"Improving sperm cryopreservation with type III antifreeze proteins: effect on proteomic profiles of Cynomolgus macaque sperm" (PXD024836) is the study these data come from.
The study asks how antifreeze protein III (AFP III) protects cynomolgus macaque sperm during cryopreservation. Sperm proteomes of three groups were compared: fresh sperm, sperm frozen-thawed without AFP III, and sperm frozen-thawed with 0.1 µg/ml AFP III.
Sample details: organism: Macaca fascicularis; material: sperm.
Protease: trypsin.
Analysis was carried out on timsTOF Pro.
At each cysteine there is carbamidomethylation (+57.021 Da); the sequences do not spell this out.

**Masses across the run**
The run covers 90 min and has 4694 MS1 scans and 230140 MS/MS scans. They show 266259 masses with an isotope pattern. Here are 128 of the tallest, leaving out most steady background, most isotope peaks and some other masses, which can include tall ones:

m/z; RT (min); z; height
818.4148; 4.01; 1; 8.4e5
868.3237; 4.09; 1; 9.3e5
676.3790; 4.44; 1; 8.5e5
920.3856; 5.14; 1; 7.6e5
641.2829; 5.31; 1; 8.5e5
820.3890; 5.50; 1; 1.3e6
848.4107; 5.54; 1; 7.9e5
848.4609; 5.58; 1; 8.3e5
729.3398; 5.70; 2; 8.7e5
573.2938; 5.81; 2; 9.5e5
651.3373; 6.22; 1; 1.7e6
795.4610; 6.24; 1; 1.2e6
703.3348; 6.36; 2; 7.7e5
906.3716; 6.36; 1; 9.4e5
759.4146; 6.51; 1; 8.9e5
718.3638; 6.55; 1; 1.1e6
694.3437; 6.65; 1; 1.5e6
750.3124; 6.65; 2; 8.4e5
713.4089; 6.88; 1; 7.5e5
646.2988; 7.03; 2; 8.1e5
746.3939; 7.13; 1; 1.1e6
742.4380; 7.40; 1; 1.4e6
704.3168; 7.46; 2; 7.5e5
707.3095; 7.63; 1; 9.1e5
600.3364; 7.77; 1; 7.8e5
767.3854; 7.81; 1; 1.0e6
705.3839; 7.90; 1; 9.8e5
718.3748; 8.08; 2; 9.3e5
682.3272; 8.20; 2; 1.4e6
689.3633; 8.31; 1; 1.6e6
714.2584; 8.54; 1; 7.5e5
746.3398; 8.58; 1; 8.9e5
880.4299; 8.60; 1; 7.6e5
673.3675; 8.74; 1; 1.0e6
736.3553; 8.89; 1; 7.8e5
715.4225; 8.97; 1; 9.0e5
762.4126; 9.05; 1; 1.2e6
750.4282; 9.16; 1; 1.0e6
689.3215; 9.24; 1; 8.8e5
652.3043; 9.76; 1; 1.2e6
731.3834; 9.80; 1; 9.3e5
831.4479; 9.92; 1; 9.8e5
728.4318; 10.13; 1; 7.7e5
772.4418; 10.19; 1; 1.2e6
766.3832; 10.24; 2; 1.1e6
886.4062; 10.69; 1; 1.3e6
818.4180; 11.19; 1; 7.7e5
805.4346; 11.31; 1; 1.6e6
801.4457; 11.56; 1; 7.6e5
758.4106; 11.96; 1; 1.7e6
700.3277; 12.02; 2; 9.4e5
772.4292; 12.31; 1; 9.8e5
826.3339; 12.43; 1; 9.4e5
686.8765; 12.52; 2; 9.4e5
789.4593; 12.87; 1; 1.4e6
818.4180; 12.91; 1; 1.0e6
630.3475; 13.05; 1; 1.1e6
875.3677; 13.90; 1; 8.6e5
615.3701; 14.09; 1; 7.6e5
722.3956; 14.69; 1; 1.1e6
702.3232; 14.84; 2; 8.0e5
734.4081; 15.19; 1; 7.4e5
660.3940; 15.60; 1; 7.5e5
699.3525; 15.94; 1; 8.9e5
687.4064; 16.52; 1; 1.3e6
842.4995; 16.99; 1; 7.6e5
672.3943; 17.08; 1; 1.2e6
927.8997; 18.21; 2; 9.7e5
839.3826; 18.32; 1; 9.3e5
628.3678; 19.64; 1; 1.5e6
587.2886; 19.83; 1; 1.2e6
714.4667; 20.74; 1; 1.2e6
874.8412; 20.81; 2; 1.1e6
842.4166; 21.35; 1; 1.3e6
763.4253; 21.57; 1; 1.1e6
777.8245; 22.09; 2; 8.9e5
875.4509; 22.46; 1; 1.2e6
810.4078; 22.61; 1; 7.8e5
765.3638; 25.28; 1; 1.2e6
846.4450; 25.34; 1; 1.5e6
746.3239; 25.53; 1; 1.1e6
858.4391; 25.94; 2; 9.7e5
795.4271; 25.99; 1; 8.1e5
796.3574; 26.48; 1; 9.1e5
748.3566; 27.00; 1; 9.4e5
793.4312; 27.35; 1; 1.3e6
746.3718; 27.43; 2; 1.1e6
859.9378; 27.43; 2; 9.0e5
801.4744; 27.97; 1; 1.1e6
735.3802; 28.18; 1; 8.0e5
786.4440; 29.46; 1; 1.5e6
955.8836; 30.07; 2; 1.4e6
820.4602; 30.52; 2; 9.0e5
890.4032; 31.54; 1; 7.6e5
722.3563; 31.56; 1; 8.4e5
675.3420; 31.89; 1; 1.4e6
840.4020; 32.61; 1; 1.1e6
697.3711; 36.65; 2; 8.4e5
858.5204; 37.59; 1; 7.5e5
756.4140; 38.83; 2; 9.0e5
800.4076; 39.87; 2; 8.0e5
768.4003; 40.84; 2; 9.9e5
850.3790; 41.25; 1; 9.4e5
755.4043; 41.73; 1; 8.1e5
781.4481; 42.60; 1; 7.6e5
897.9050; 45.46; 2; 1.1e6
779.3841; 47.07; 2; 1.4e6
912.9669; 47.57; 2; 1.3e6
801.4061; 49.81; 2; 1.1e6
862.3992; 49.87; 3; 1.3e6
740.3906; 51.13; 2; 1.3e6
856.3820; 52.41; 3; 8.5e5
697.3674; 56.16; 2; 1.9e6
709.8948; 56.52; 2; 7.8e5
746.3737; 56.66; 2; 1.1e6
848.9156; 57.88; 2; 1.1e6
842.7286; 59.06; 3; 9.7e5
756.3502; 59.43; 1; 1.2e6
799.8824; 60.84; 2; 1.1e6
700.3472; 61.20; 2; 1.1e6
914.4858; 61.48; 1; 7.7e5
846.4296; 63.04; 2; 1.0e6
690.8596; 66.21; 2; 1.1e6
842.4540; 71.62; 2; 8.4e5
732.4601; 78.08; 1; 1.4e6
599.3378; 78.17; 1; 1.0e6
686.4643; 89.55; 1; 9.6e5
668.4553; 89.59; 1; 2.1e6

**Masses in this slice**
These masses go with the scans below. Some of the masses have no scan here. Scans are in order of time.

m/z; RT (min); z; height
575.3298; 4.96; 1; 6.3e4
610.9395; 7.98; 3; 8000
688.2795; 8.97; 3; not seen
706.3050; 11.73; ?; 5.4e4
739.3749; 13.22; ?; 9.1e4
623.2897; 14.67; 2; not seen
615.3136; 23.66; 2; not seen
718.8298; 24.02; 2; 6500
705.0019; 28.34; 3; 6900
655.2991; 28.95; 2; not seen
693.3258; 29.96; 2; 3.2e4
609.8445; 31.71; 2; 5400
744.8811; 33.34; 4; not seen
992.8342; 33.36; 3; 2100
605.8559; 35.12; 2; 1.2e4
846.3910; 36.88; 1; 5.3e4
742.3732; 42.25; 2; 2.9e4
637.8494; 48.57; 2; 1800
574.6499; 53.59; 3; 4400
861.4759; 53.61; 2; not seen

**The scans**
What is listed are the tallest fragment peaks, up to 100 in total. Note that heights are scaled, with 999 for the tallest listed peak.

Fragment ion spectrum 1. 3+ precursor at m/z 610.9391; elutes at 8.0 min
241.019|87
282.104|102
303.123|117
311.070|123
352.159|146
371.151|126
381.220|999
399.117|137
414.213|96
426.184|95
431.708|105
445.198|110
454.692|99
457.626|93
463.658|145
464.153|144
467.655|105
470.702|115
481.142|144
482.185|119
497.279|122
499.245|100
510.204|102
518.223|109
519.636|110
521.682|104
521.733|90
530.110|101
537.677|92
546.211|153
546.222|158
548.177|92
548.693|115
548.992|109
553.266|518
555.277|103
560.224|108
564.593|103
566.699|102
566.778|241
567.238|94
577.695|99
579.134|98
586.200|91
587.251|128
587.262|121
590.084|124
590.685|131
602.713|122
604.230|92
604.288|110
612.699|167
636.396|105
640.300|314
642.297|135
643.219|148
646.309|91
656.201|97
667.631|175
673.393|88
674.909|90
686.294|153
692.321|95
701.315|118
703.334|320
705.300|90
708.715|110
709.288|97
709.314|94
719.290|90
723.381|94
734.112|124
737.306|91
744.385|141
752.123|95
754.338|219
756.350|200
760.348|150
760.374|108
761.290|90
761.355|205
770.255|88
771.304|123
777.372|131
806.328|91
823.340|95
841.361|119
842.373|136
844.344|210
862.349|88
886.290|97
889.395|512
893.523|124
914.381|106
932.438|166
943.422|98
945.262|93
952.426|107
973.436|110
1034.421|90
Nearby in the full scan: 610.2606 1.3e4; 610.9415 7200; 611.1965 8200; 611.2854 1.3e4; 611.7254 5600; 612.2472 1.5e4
Proposed sequence: KPGESFGGETSNSGDPHK, secure, 99%
Peak identities: int. PGES at 371.15, y3 at 381.22, b9^2+ at 445.20, b5 at 499.25, y5 at 553.27, b12-H2O^2+ at 587.25, y6 at 640.30, b6 at 646.31, b7 at 703.33, y7-NH3 at 737.31, y7 at 754.34, b8 at 760.35, b9 at 889.40

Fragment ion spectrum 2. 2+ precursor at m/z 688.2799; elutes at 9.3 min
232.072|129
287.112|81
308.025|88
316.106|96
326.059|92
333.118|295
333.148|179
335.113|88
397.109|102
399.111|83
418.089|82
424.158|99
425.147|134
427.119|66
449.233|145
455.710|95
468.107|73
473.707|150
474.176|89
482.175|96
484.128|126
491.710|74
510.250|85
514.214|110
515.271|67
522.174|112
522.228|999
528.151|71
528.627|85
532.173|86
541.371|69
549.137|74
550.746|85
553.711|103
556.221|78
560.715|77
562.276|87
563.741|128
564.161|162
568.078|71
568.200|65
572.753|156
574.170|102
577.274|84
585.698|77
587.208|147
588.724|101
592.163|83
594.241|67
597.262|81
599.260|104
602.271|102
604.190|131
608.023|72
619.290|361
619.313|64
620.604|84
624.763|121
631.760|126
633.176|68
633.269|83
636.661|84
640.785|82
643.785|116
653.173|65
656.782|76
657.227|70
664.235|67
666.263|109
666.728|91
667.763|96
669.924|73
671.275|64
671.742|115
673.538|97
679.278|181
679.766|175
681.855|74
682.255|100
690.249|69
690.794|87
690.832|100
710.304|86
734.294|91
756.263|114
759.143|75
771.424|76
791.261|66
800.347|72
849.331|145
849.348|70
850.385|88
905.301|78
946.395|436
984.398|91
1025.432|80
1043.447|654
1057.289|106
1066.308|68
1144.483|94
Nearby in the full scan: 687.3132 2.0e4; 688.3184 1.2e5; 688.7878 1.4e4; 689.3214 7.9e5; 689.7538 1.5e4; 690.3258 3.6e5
Proposed sequence: CATPPDDGNLCR, secure, 99%
Peak identities: b2 at 232.07, b3 at 333.12, y8^2+ at 473.71, y9^2+ at 522.23, y4 at 562.28, y10-H2O^2+ at 563.74, y10^2+ at 572.75, y11-H2O^2+ at 599.26, y5-NH3 at 602.27, y5 at 619.29, parent-H2O^2+ at 679.28, parent-NH3^2+ at 679.77, y7 at 849.35, y8 at 946.40, y9-H2O at 1025.43, y9 at 1043.45, y10 at 1144.48

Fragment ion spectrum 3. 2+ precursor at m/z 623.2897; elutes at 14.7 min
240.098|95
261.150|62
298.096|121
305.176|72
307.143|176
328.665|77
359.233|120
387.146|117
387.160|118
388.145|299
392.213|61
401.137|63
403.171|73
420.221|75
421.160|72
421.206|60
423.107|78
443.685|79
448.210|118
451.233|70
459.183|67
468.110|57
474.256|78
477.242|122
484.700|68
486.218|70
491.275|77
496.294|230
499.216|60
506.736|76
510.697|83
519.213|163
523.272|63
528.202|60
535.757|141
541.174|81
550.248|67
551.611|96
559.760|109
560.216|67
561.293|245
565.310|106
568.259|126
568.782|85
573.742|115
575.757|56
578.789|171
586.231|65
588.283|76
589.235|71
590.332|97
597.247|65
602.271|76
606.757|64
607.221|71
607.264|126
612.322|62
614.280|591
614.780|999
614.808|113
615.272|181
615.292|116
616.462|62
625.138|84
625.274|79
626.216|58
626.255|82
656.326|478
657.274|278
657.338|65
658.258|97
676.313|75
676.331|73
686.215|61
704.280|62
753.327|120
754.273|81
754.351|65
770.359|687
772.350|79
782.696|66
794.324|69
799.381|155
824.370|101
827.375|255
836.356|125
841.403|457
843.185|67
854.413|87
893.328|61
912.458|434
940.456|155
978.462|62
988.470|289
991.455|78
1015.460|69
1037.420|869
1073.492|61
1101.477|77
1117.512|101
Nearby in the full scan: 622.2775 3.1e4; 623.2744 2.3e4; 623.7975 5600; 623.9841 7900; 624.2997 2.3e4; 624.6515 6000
Proposed sequence: QEFANCHLAR, secure, 99%
Peak identities: b2-H2O at 240.10, y5^2+ at 328.67, y3 at 359.23, b3-H2O at 387.16, b3-NH3 at 388.15, y7^2+ at 421.21, b4-NH3 at 459.18, y4 at 496.29, y9-H2O^2+ at 550.25, parent-H2O^2+ at 614.28, parent-NH3^2+ at 614.78, y5 at 656.33, y6 at 770.36, y7-NH3 at 824.37, y7 at 841.40, y8 at 988.47, y9 at 1117.51

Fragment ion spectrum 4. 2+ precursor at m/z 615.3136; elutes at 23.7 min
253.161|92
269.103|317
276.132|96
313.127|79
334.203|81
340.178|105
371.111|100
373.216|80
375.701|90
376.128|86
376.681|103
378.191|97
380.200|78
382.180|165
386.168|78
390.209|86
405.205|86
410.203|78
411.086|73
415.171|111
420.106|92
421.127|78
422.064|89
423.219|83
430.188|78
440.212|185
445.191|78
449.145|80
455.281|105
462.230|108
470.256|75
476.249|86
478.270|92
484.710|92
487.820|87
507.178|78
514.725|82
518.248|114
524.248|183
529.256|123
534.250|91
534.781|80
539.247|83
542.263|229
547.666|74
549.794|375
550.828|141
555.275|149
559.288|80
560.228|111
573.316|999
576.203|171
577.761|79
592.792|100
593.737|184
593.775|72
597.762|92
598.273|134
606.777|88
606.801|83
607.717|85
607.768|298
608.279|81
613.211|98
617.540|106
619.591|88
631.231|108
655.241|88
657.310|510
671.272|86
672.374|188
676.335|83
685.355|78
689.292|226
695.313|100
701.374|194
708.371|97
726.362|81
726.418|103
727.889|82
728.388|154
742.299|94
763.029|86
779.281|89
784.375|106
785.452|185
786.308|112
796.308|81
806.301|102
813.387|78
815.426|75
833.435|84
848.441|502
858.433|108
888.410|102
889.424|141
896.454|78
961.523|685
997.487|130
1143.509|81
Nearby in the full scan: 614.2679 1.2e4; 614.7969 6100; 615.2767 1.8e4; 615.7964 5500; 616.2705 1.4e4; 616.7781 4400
Proposed sequence: MHIFQPEISK, probable, 90%
Peak identities: b2 at 269.10, b4 at 529.26, b9^2+ at 542.26, y9^2+ at 549.79, y5 at 573.32, parent-NH3^2+ at 606.80, b5 at 657.31, y6 at 701.37, y7 at 848.44, y8 at 961.52

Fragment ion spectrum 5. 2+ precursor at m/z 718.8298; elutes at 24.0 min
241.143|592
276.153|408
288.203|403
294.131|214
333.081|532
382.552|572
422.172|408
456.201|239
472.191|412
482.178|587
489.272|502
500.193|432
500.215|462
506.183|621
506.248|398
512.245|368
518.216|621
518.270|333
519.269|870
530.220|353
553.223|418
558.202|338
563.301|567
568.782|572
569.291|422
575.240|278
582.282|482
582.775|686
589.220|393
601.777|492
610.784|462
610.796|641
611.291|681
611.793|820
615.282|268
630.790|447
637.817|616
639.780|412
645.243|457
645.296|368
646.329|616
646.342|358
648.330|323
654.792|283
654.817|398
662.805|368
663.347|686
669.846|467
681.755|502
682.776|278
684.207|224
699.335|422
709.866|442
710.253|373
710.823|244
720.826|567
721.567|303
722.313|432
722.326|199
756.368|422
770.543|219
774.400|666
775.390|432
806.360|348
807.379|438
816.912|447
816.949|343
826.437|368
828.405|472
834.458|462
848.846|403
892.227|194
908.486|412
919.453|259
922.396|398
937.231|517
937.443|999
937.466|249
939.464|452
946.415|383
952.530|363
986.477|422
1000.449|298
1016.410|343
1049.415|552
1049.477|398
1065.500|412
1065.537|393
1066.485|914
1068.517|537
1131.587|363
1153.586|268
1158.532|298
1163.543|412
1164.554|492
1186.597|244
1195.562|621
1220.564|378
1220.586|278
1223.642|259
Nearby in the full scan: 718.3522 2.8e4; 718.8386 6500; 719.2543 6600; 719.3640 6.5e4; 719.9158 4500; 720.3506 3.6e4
Proposed sequence: DTGPEYQQELEK, favoured, 75%
Peak identities: y2 at 276.15, b5 at 500.19, y9^2+ at 582.28, y10-H2O^2+ at 601.78, y10^2+ at 610.80, b6-H2O at 645.24, y5 at 646.34, y6 at 774.40, y7-H2O at 919.45, y7 at 937.47, y8-NH3 at 1049.48, y8 at 1066.49, y9 at 1163.54, y9 iso1 at 1164.55, y10 at 1220.59

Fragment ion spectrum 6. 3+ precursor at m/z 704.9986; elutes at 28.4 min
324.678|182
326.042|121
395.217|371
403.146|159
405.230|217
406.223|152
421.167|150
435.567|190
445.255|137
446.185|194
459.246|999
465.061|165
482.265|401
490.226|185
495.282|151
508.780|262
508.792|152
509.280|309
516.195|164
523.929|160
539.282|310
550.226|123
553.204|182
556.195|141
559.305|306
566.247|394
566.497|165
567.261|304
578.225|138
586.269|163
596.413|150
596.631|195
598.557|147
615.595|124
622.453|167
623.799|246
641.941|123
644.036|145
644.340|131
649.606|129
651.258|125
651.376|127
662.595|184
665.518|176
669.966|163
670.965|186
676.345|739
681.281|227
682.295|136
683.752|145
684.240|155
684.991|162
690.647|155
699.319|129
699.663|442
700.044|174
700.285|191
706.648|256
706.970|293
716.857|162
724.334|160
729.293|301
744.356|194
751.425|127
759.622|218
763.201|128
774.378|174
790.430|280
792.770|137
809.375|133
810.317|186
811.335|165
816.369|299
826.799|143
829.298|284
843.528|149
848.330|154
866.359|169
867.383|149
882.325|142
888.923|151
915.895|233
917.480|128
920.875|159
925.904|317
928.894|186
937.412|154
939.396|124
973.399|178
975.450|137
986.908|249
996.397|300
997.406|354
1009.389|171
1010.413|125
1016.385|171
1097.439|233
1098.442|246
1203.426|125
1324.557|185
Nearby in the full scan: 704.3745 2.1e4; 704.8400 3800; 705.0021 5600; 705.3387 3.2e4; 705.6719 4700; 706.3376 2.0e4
Proposed sequence: RLPDGHLQVTWEDCTTGK, secure, 99%
Peak identities: b7^2+ at 395.22, y4 at 406.22, b8^2+ at 459.25, b4 at 482.27, b9^2+ at 508.78, b9^2+ iso1 at 509.28, b5 at 539.28, b10^2+ at 559.31, y5 at 566.25, b6 at 676.35, y6 at 681.28, parent-NH3^3+ at 699.32, b12^2+ at 716.86, b13^2+ at 774.38, y7 at 810.32, y14^2+ at 816.37, b8 at 917.48, y8 at 996.40, y8 iso1 at 997.41, y9 at 1097.44, y9 iso1 at 1098.44, y11 at 1324.56

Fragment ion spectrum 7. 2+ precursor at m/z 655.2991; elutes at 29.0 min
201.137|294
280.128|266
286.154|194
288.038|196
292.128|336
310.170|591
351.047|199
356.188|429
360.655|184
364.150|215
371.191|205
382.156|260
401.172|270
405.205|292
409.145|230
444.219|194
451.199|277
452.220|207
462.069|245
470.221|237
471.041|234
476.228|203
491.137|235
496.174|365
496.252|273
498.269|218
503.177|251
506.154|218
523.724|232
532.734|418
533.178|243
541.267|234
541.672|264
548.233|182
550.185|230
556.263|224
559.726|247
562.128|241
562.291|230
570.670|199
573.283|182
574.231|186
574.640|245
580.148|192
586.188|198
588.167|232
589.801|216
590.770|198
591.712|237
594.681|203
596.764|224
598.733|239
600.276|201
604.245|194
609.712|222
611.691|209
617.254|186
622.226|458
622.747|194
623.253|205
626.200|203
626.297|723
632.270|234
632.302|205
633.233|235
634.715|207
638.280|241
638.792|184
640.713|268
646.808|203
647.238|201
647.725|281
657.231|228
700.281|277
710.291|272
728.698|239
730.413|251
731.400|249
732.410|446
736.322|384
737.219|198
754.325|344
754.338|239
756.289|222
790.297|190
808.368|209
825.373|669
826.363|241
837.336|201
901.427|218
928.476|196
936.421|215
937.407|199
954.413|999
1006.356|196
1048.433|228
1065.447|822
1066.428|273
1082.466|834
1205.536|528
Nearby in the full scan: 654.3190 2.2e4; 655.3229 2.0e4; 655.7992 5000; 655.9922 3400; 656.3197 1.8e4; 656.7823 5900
Proposed sequence: NLQEAEEWYK, probable, 85%
Peak identities: y2 at 310.17, b3 at 356.19, int. LQE at 371.19, y3 at 496.25, y8-H2O^2+ at 532.73, b5 at 556.26, y5-H2O at 736.32, y5 at 754.34, y6 at 825.37, y7-H2O at 936.42, y7-NH3 at 937.41, y7 at 954.41, y8-NH3 at 1065.45, y8 at 1082.47

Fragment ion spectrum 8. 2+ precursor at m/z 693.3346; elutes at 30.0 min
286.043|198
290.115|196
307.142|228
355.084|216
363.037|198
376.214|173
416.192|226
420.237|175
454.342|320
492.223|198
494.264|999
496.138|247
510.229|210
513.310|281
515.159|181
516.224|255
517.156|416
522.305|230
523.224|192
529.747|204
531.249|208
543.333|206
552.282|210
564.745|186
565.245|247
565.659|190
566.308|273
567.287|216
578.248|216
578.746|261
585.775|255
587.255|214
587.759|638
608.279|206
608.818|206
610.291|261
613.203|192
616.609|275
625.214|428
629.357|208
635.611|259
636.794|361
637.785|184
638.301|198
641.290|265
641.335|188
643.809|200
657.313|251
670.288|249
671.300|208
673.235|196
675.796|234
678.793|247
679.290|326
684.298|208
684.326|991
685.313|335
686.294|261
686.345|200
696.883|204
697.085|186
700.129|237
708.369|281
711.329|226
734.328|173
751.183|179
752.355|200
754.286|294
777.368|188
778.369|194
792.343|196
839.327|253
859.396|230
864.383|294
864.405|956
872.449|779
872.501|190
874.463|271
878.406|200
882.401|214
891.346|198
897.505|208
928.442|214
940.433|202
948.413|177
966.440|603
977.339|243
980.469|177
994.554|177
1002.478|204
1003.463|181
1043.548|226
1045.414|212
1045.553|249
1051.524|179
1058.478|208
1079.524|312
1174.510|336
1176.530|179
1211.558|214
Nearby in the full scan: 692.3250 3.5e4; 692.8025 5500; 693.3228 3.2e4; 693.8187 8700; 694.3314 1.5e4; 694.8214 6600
Proposed sequence: IVDGHSVEELCK, secure, 99%
Peak identities: y2-NH3 at 290.12, y2 at 307.14, y8-H2O^2+ at 492.22, y9^2+ at 529.75, y4-H2O at 531.25, y10-H2O^2+ at 578.25, y10-NH3^2+ at 578.75, y10^2+ at 587.26, y11^2+ at 636.79, parent-H2O^2+ at 684.33, b7 at 708.37, y6 at 777.37, y7 at 864.41, b9-H2O at 948.41, b9 at 966.44, a10 at 1051.52, y9 at 1058.48, b10 at 1079.52

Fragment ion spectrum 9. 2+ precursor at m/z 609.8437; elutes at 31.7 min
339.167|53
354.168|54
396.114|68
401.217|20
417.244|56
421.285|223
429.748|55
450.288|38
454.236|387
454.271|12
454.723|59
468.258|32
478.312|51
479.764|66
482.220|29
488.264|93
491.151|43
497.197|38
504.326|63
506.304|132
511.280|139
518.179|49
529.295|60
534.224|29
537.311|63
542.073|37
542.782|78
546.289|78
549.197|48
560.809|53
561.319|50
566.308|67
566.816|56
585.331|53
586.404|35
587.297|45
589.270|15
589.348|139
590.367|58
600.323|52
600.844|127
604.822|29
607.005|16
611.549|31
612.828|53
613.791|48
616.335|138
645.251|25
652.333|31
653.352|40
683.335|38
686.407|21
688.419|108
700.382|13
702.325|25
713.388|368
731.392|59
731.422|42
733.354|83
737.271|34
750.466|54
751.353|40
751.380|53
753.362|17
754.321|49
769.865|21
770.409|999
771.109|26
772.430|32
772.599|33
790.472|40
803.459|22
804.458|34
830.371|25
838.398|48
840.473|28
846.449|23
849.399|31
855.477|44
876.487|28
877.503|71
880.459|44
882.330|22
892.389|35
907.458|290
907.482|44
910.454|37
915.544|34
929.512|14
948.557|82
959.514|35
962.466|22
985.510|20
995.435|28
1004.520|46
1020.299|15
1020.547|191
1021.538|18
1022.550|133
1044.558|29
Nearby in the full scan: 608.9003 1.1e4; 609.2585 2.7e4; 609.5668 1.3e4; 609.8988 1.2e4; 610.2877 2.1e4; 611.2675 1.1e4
Proposed sequence: VVLHGPQALER, secure, 99%
Peak identities: y3 at 417.24, y8^2+ at 454.24, a5 at 478.31, b5 at 506.30, parent-H2O^2+ at 600.84, y5 at 616.34, y6 at 713.39, b7 at 731.42, y7 at 770.41, y8 at 907.46, b9 at 915.54, y9 at 1020.55

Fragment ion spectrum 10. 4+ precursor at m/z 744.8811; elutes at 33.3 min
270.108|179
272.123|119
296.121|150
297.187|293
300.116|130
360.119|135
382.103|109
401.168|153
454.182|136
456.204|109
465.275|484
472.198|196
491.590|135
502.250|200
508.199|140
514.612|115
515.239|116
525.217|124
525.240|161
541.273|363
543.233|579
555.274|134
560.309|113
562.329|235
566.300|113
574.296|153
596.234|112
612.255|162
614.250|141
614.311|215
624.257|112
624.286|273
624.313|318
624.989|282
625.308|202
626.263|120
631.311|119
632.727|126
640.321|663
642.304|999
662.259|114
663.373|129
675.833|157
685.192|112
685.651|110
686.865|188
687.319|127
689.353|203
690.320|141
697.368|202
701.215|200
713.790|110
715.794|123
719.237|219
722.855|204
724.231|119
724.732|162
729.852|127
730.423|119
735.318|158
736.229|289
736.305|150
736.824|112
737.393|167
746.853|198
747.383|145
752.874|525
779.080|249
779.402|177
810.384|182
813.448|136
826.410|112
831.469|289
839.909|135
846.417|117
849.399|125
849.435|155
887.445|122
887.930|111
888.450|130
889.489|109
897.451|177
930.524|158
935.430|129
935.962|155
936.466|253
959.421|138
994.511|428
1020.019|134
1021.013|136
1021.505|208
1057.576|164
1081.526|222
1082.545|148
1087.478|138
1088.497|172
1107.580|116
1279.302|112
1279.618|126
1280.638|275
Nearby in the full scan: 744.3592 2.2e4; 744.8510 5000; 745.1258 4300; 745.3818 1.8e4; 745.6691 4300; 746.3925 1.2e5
Proposed sequence: SPDTAAVPAKPAPPATPGAPTSPAEHNWLK, secure, 99%
Peak identities: a3 at 272.12, int. PAK at 297.19, b3 at 300.12, b4 at 401.17, b5-H2O at 454.18, int. PDTAA at 456.20, int. PAKPA at 465.28, b5 at 472.20, y14^3+ at 502.25, a6 at 515.24, b6-H2O at 525.22, y9^2+ at 541.27, b6 at 543.23, int. PDTAAV at 555.27, y4 at 560.31, int. PAKPAP at 562.33, a7 at 614.31, b7-H2O at 624.29, y18^3+ at 624.31, y11-H2O^2+ at 631.31, y11^2+ at 640.32, b7 at 642.30, y12^2+ at 675.83, y5 at 697.37, y14^2+ at 752.87, y23^3+ at 779.08, b9 at 810.38, y6 at 826.41, b19^2+ at 849.44, y17^2+ at 887.45, y7 at 897.45, y18^2+ at 935.96, y18^2+ iso1 at 936.47, y8 at 994.51, y20^2+ at 1020.02, y9 at 1081.53, y11 at 1279.62

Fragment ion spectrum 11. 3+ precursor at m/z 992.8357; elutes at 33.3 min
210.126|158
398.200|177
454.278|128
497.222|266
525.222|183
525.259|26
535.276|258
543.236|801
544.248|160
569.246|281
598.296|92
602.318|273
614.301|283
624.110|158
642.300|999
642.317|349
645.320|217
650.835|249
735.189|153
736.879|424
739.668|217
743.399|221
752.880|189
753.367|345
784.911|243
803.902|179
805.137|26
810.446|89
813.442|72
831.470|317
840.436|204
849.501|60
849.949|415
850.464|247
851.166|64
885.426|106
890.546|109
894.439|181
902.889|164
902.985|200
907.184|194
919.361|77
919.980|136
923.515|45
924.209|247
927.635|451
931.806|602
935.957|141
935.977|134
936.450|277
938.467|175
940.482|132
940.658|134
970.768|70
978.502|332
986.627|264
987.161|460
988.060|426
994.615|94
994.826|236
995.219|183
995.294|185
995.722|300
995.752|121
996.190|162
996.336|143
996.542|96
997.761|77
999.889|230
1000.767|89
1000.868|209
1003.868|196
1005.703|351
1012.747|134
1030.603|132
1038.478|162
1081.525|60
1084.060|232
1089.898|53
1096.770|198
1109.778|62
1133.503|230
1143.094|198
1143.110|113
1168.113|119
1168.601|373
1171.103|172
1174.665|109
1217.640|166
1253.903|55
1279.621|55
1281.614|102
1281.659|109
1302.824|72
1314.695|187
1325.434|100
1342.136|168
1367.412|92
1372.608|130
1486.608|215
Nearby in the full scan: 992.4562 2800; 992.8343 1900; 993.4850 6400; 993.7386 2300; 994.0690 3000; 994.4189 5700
Proposed sequence: SPDTAAVPAKPAPPATPGAPTSPAEHNWLK, uncertain, 40%
Peak identities: b6-H2O at 525.22, b6 at 543.24, b13^2+ at 602.32, b7 at 642.32, b14^2+ at 650.84, b16^2+ at 736.88, y14^2+ at 752.88, b19-H2O^2+ at 840.44, y18^2+ at 935.98, parent-NH3^3+ at 987.16, y9 at 1081.53, y21^2+ at 1084.06, y23^2+ at 1168.11, y24^2+ at 1217.64, y11 at 1279.62

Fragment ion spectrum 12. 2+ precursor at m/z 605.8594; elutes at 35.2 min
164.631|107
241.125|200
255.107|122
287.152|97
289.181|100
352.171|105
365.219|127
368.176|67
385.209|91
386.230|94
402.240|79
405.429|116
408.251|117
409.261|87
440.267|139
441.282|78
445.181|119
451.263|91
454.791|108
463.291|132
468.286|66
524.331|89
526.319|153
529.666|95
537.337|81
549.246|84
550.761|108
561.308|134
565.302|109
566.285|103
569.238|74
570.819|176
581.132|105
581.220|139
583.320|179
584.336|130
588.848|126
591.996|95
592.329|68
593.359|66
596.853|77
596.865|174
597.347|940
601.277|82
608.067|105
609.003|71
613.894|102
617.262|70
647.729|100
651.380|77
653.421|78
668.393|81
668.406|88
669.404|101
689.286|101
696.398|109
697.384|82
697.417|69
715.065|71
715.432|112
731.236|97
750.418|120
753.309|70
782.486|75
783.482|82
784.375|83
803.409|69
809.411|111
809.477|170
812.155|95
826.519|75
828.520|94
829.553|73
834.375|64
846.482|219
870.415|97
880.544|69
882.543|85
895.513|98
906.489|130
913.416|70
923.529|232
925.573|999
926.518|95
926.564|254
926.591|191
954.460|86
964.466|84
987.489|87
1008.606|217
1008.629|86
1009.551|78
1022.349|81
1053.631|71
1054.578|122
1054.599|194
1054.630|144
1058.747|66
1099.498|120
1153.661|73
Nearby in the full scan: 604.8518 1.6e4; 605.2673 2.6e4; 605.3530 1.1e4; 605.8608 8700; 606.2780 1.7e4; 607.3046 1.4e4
Proposed sequence: REPLSLINLR, probable, 95%
Peak identities: y3-NH3 at 385.21, y3 at 402.24, y8^2+ at 463.29, b5-H2O at 565.30, b5-NH3 at 566.29, b5 at 583.32, parent-H2O^2+ at 596.87, parent-NH3^2+ at 597.35, a6 at 668.41, b6 at 696.40, y6-H2O at 697.42, y6 at 715.43, b7 at 809.48, y7 at 828.52, b8-NH3 at 906.49, b8 at 923.53, y8 at 925.57, y9 at 1054.63

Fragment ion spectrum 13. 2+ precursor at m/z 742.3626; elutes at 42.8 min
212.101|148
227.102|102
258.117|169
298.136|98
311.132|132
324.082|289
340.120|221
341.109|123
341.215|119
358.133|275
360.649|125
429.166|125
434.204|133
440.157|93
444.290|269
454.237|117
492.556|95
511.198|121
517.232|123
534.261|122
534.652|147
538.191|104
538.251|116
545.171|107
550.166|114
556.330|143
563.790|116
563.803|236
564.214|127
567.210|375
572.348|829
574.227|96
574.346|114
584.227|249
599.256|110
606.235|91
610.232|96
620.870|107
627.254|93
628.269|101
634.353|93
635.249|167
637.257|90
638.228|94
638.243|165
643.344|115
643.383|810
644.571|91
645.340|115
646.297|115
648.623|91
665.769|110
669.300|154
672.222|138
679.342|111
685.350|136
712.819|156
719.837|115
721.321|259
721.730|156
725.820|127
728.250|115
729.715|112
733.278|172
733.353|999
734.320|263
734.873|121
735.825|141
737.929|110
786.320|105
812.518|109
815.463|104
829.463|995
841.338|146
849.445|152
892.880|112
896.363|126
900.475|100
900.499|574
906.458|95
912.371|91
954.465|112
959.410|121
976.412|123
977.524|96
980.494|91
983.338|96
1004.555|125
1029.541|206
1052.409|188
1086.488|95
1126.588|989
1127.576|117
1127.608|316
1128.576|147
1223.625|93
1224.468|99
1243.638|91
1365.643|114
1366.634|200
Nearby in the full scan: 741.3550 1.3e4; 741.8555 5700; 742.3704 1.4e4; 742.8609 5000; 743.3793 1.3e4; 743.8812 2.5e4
Proposed sequence: QDNPEAWAQGIVR, secure, 99%
Peak identities: int. NP at 212.10, int. PE at 227.10, int. PEA at 298.14, b3-H2O at 340.12, b3-NH3 at 341.11, b3 at 358.13, y4 at 444.29, y10^2+ at 563.80, y5 at 572.35, b5 at 584.23, b6-H2O at 637.26, b6-NH3 at 638.24, y6 at 643.38, parent-H2O^2+ at 733.35, y7 at 829.46, b7 at 841.34, y8 at 900.50, b8 at 912.37, y9 at 1029.54, y10 at 1126.59

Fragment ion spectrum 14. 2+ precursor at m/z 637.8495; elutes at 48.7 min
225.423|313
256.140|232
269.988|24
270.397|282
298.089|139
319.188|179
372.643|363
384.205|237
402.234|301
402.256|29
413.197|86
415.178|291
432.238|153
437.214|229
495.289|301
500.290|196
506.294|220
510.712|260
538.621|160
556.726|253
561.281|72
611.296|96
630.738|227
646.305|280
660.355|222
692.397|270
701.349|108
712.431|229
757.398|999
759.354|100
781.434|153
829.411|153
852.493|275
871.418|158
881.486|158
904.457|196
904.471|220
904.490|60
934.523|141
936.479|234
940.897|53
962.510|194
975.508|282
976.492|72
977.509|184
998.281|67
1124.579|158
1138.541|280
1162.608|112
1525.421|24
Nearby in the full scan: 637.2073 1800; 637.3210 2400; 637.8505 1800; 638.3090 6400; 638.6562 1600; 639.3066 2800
Proposed sequence: LSVAFPVEDVAK, secure, 99%
Peak identities: int. EDVA at 415.18, y4 at 432.24, b5-H2O at 500.29, y5 at 561.28, int. PVEDVA at 611.30, y6 at 660.36, y7 at 757.40, y8 at 904.47, y9 at 975.51

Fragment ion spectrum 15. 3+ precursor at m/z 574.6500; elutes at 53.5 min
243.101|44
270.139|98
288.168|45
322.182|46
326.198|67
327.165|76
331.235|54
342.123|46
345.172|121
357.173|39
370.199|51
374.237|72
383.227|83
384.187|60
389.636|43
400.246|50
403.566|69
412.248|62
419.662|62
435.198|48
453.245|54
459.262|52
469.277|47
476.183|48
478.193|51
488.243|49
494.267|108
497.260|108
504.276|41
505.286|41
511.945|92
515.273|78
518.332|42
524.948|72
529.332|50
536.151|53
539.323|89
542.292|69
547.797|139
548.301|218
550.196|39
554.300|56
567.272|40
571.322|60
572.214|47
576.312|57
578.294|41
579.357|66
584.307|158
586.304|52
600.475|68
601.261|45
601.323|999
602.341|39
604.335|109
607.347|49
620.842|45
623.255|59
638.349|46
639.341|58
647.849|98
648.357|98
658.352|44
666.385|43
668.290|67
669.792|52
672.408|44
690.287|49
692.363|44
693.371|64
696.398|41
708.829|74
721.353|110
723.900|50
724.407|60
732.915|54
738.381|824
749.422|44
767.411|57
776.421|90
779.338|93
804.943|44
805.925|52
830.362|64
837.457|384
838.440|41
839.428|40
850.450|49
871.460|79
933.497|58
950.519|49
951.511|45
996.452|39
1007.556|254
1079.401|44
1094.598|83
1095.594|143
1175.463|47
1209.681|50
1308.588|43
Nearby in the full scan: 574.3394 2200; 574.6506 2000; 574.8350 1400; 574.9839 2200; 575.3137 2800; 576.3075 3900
Proposed sequence: LGSGLSLSGIVHPELSR, outside chance, 35%; or LGSGLSLSGLVHPELSR, outside chance, 30%; or IGSGLSLSGIVHPELSR, outside chance, 30%
Peak identities (top candidate): int. SGLS at 345.17, b6-H2O at 497.26, y4 at 504.28, b6 at 515.27, y10^2+ at 547.80, y5-NH3 at 584.31, y5 at 601.32, y11^2+ at 604.34, y12-NH3^2+ at 639.34, y12^2+ at 647.85, y6-NH3 at 721.35, y14-H2O^2+ at 723.90, y14-NH3^2+ at 724.41, y14^2+ at 732.92, y6 at 738.38, y15-H2O^2+ at 767.41, y15^2+ at 776.42, y16^2+ at 804.94, y7 at 837.46, y8-NH3 at 933.50, y8 at 950.52, y9 at 1007.56, y10 at 1094.60

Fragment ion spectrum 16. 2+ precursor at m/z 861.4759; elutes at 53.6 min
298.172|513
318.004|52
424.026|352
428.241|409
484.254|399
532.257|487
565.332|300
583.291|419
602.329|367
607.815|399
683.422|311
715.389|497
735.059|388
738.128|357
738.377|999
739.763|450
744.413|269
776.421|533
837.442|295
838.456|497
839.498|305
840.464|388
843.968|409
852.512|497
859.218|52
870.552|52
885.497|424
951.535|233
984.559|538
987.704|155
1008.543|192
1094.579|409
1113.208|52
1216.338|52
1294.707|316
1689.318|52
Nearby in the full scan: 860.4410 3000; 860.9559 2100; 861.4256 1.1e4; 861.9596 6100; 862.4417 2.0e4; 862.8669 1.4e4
Proposed sequence: LGSGLSLSGIVHPELSR, outside chance, 30%; or LGSGLSLSGLVHPELSR, outside chance, 30%; or IGSGLSLSGIVHPELSR, outside chance, 30%
Peak identities (top candidate): b5 at 428.24, b8 at 715.39, y6 at 738.38, y15^2+ at 776.42, y7 at 837.44, b10 at 885.50, b11 at 984.56, y10 at 1094.58, y12 at 1294.71

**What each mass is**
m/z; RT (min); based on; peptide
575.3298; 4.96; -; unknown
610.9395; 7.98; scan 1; KPGESFGGETSNSGDPHK
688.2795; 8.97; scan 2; CATPPDDGNLCR
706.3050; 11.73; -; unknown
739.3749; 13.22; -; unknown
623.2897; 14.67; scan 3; QEFANCHLAR
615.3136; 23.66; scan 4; MHIFQPEISK
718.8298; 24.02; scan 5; DTGPEYQQELEK (uncertain)
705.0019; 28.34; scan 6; RLPDGHLQVTWEDCTTGK
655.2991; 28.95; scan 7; NLQEAEEWYK
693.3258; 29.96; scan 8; IVDGHSVEELCK
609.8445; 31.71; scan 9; VVLHGPQALER
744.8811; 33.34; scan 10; SPDTAAVPAKPAPPATPGAPTSPAEHNWLK
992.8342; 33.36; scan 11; SPDTAAVPAKPAPPATPGAPTSPAEHNWLK (only a guess)
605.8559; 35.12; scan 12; REPLSLINLR
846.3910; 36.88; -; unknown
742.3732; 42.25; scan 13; QDNPEAWAQGIVR
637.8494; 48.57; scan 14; LSVAFPVEDVAK
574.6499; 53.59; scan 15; LGSGLSLSGIVHPELSR (I or L uncertain)
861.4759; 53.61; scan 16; LGSGLSLSGIVHPELSR (I or L uncertain)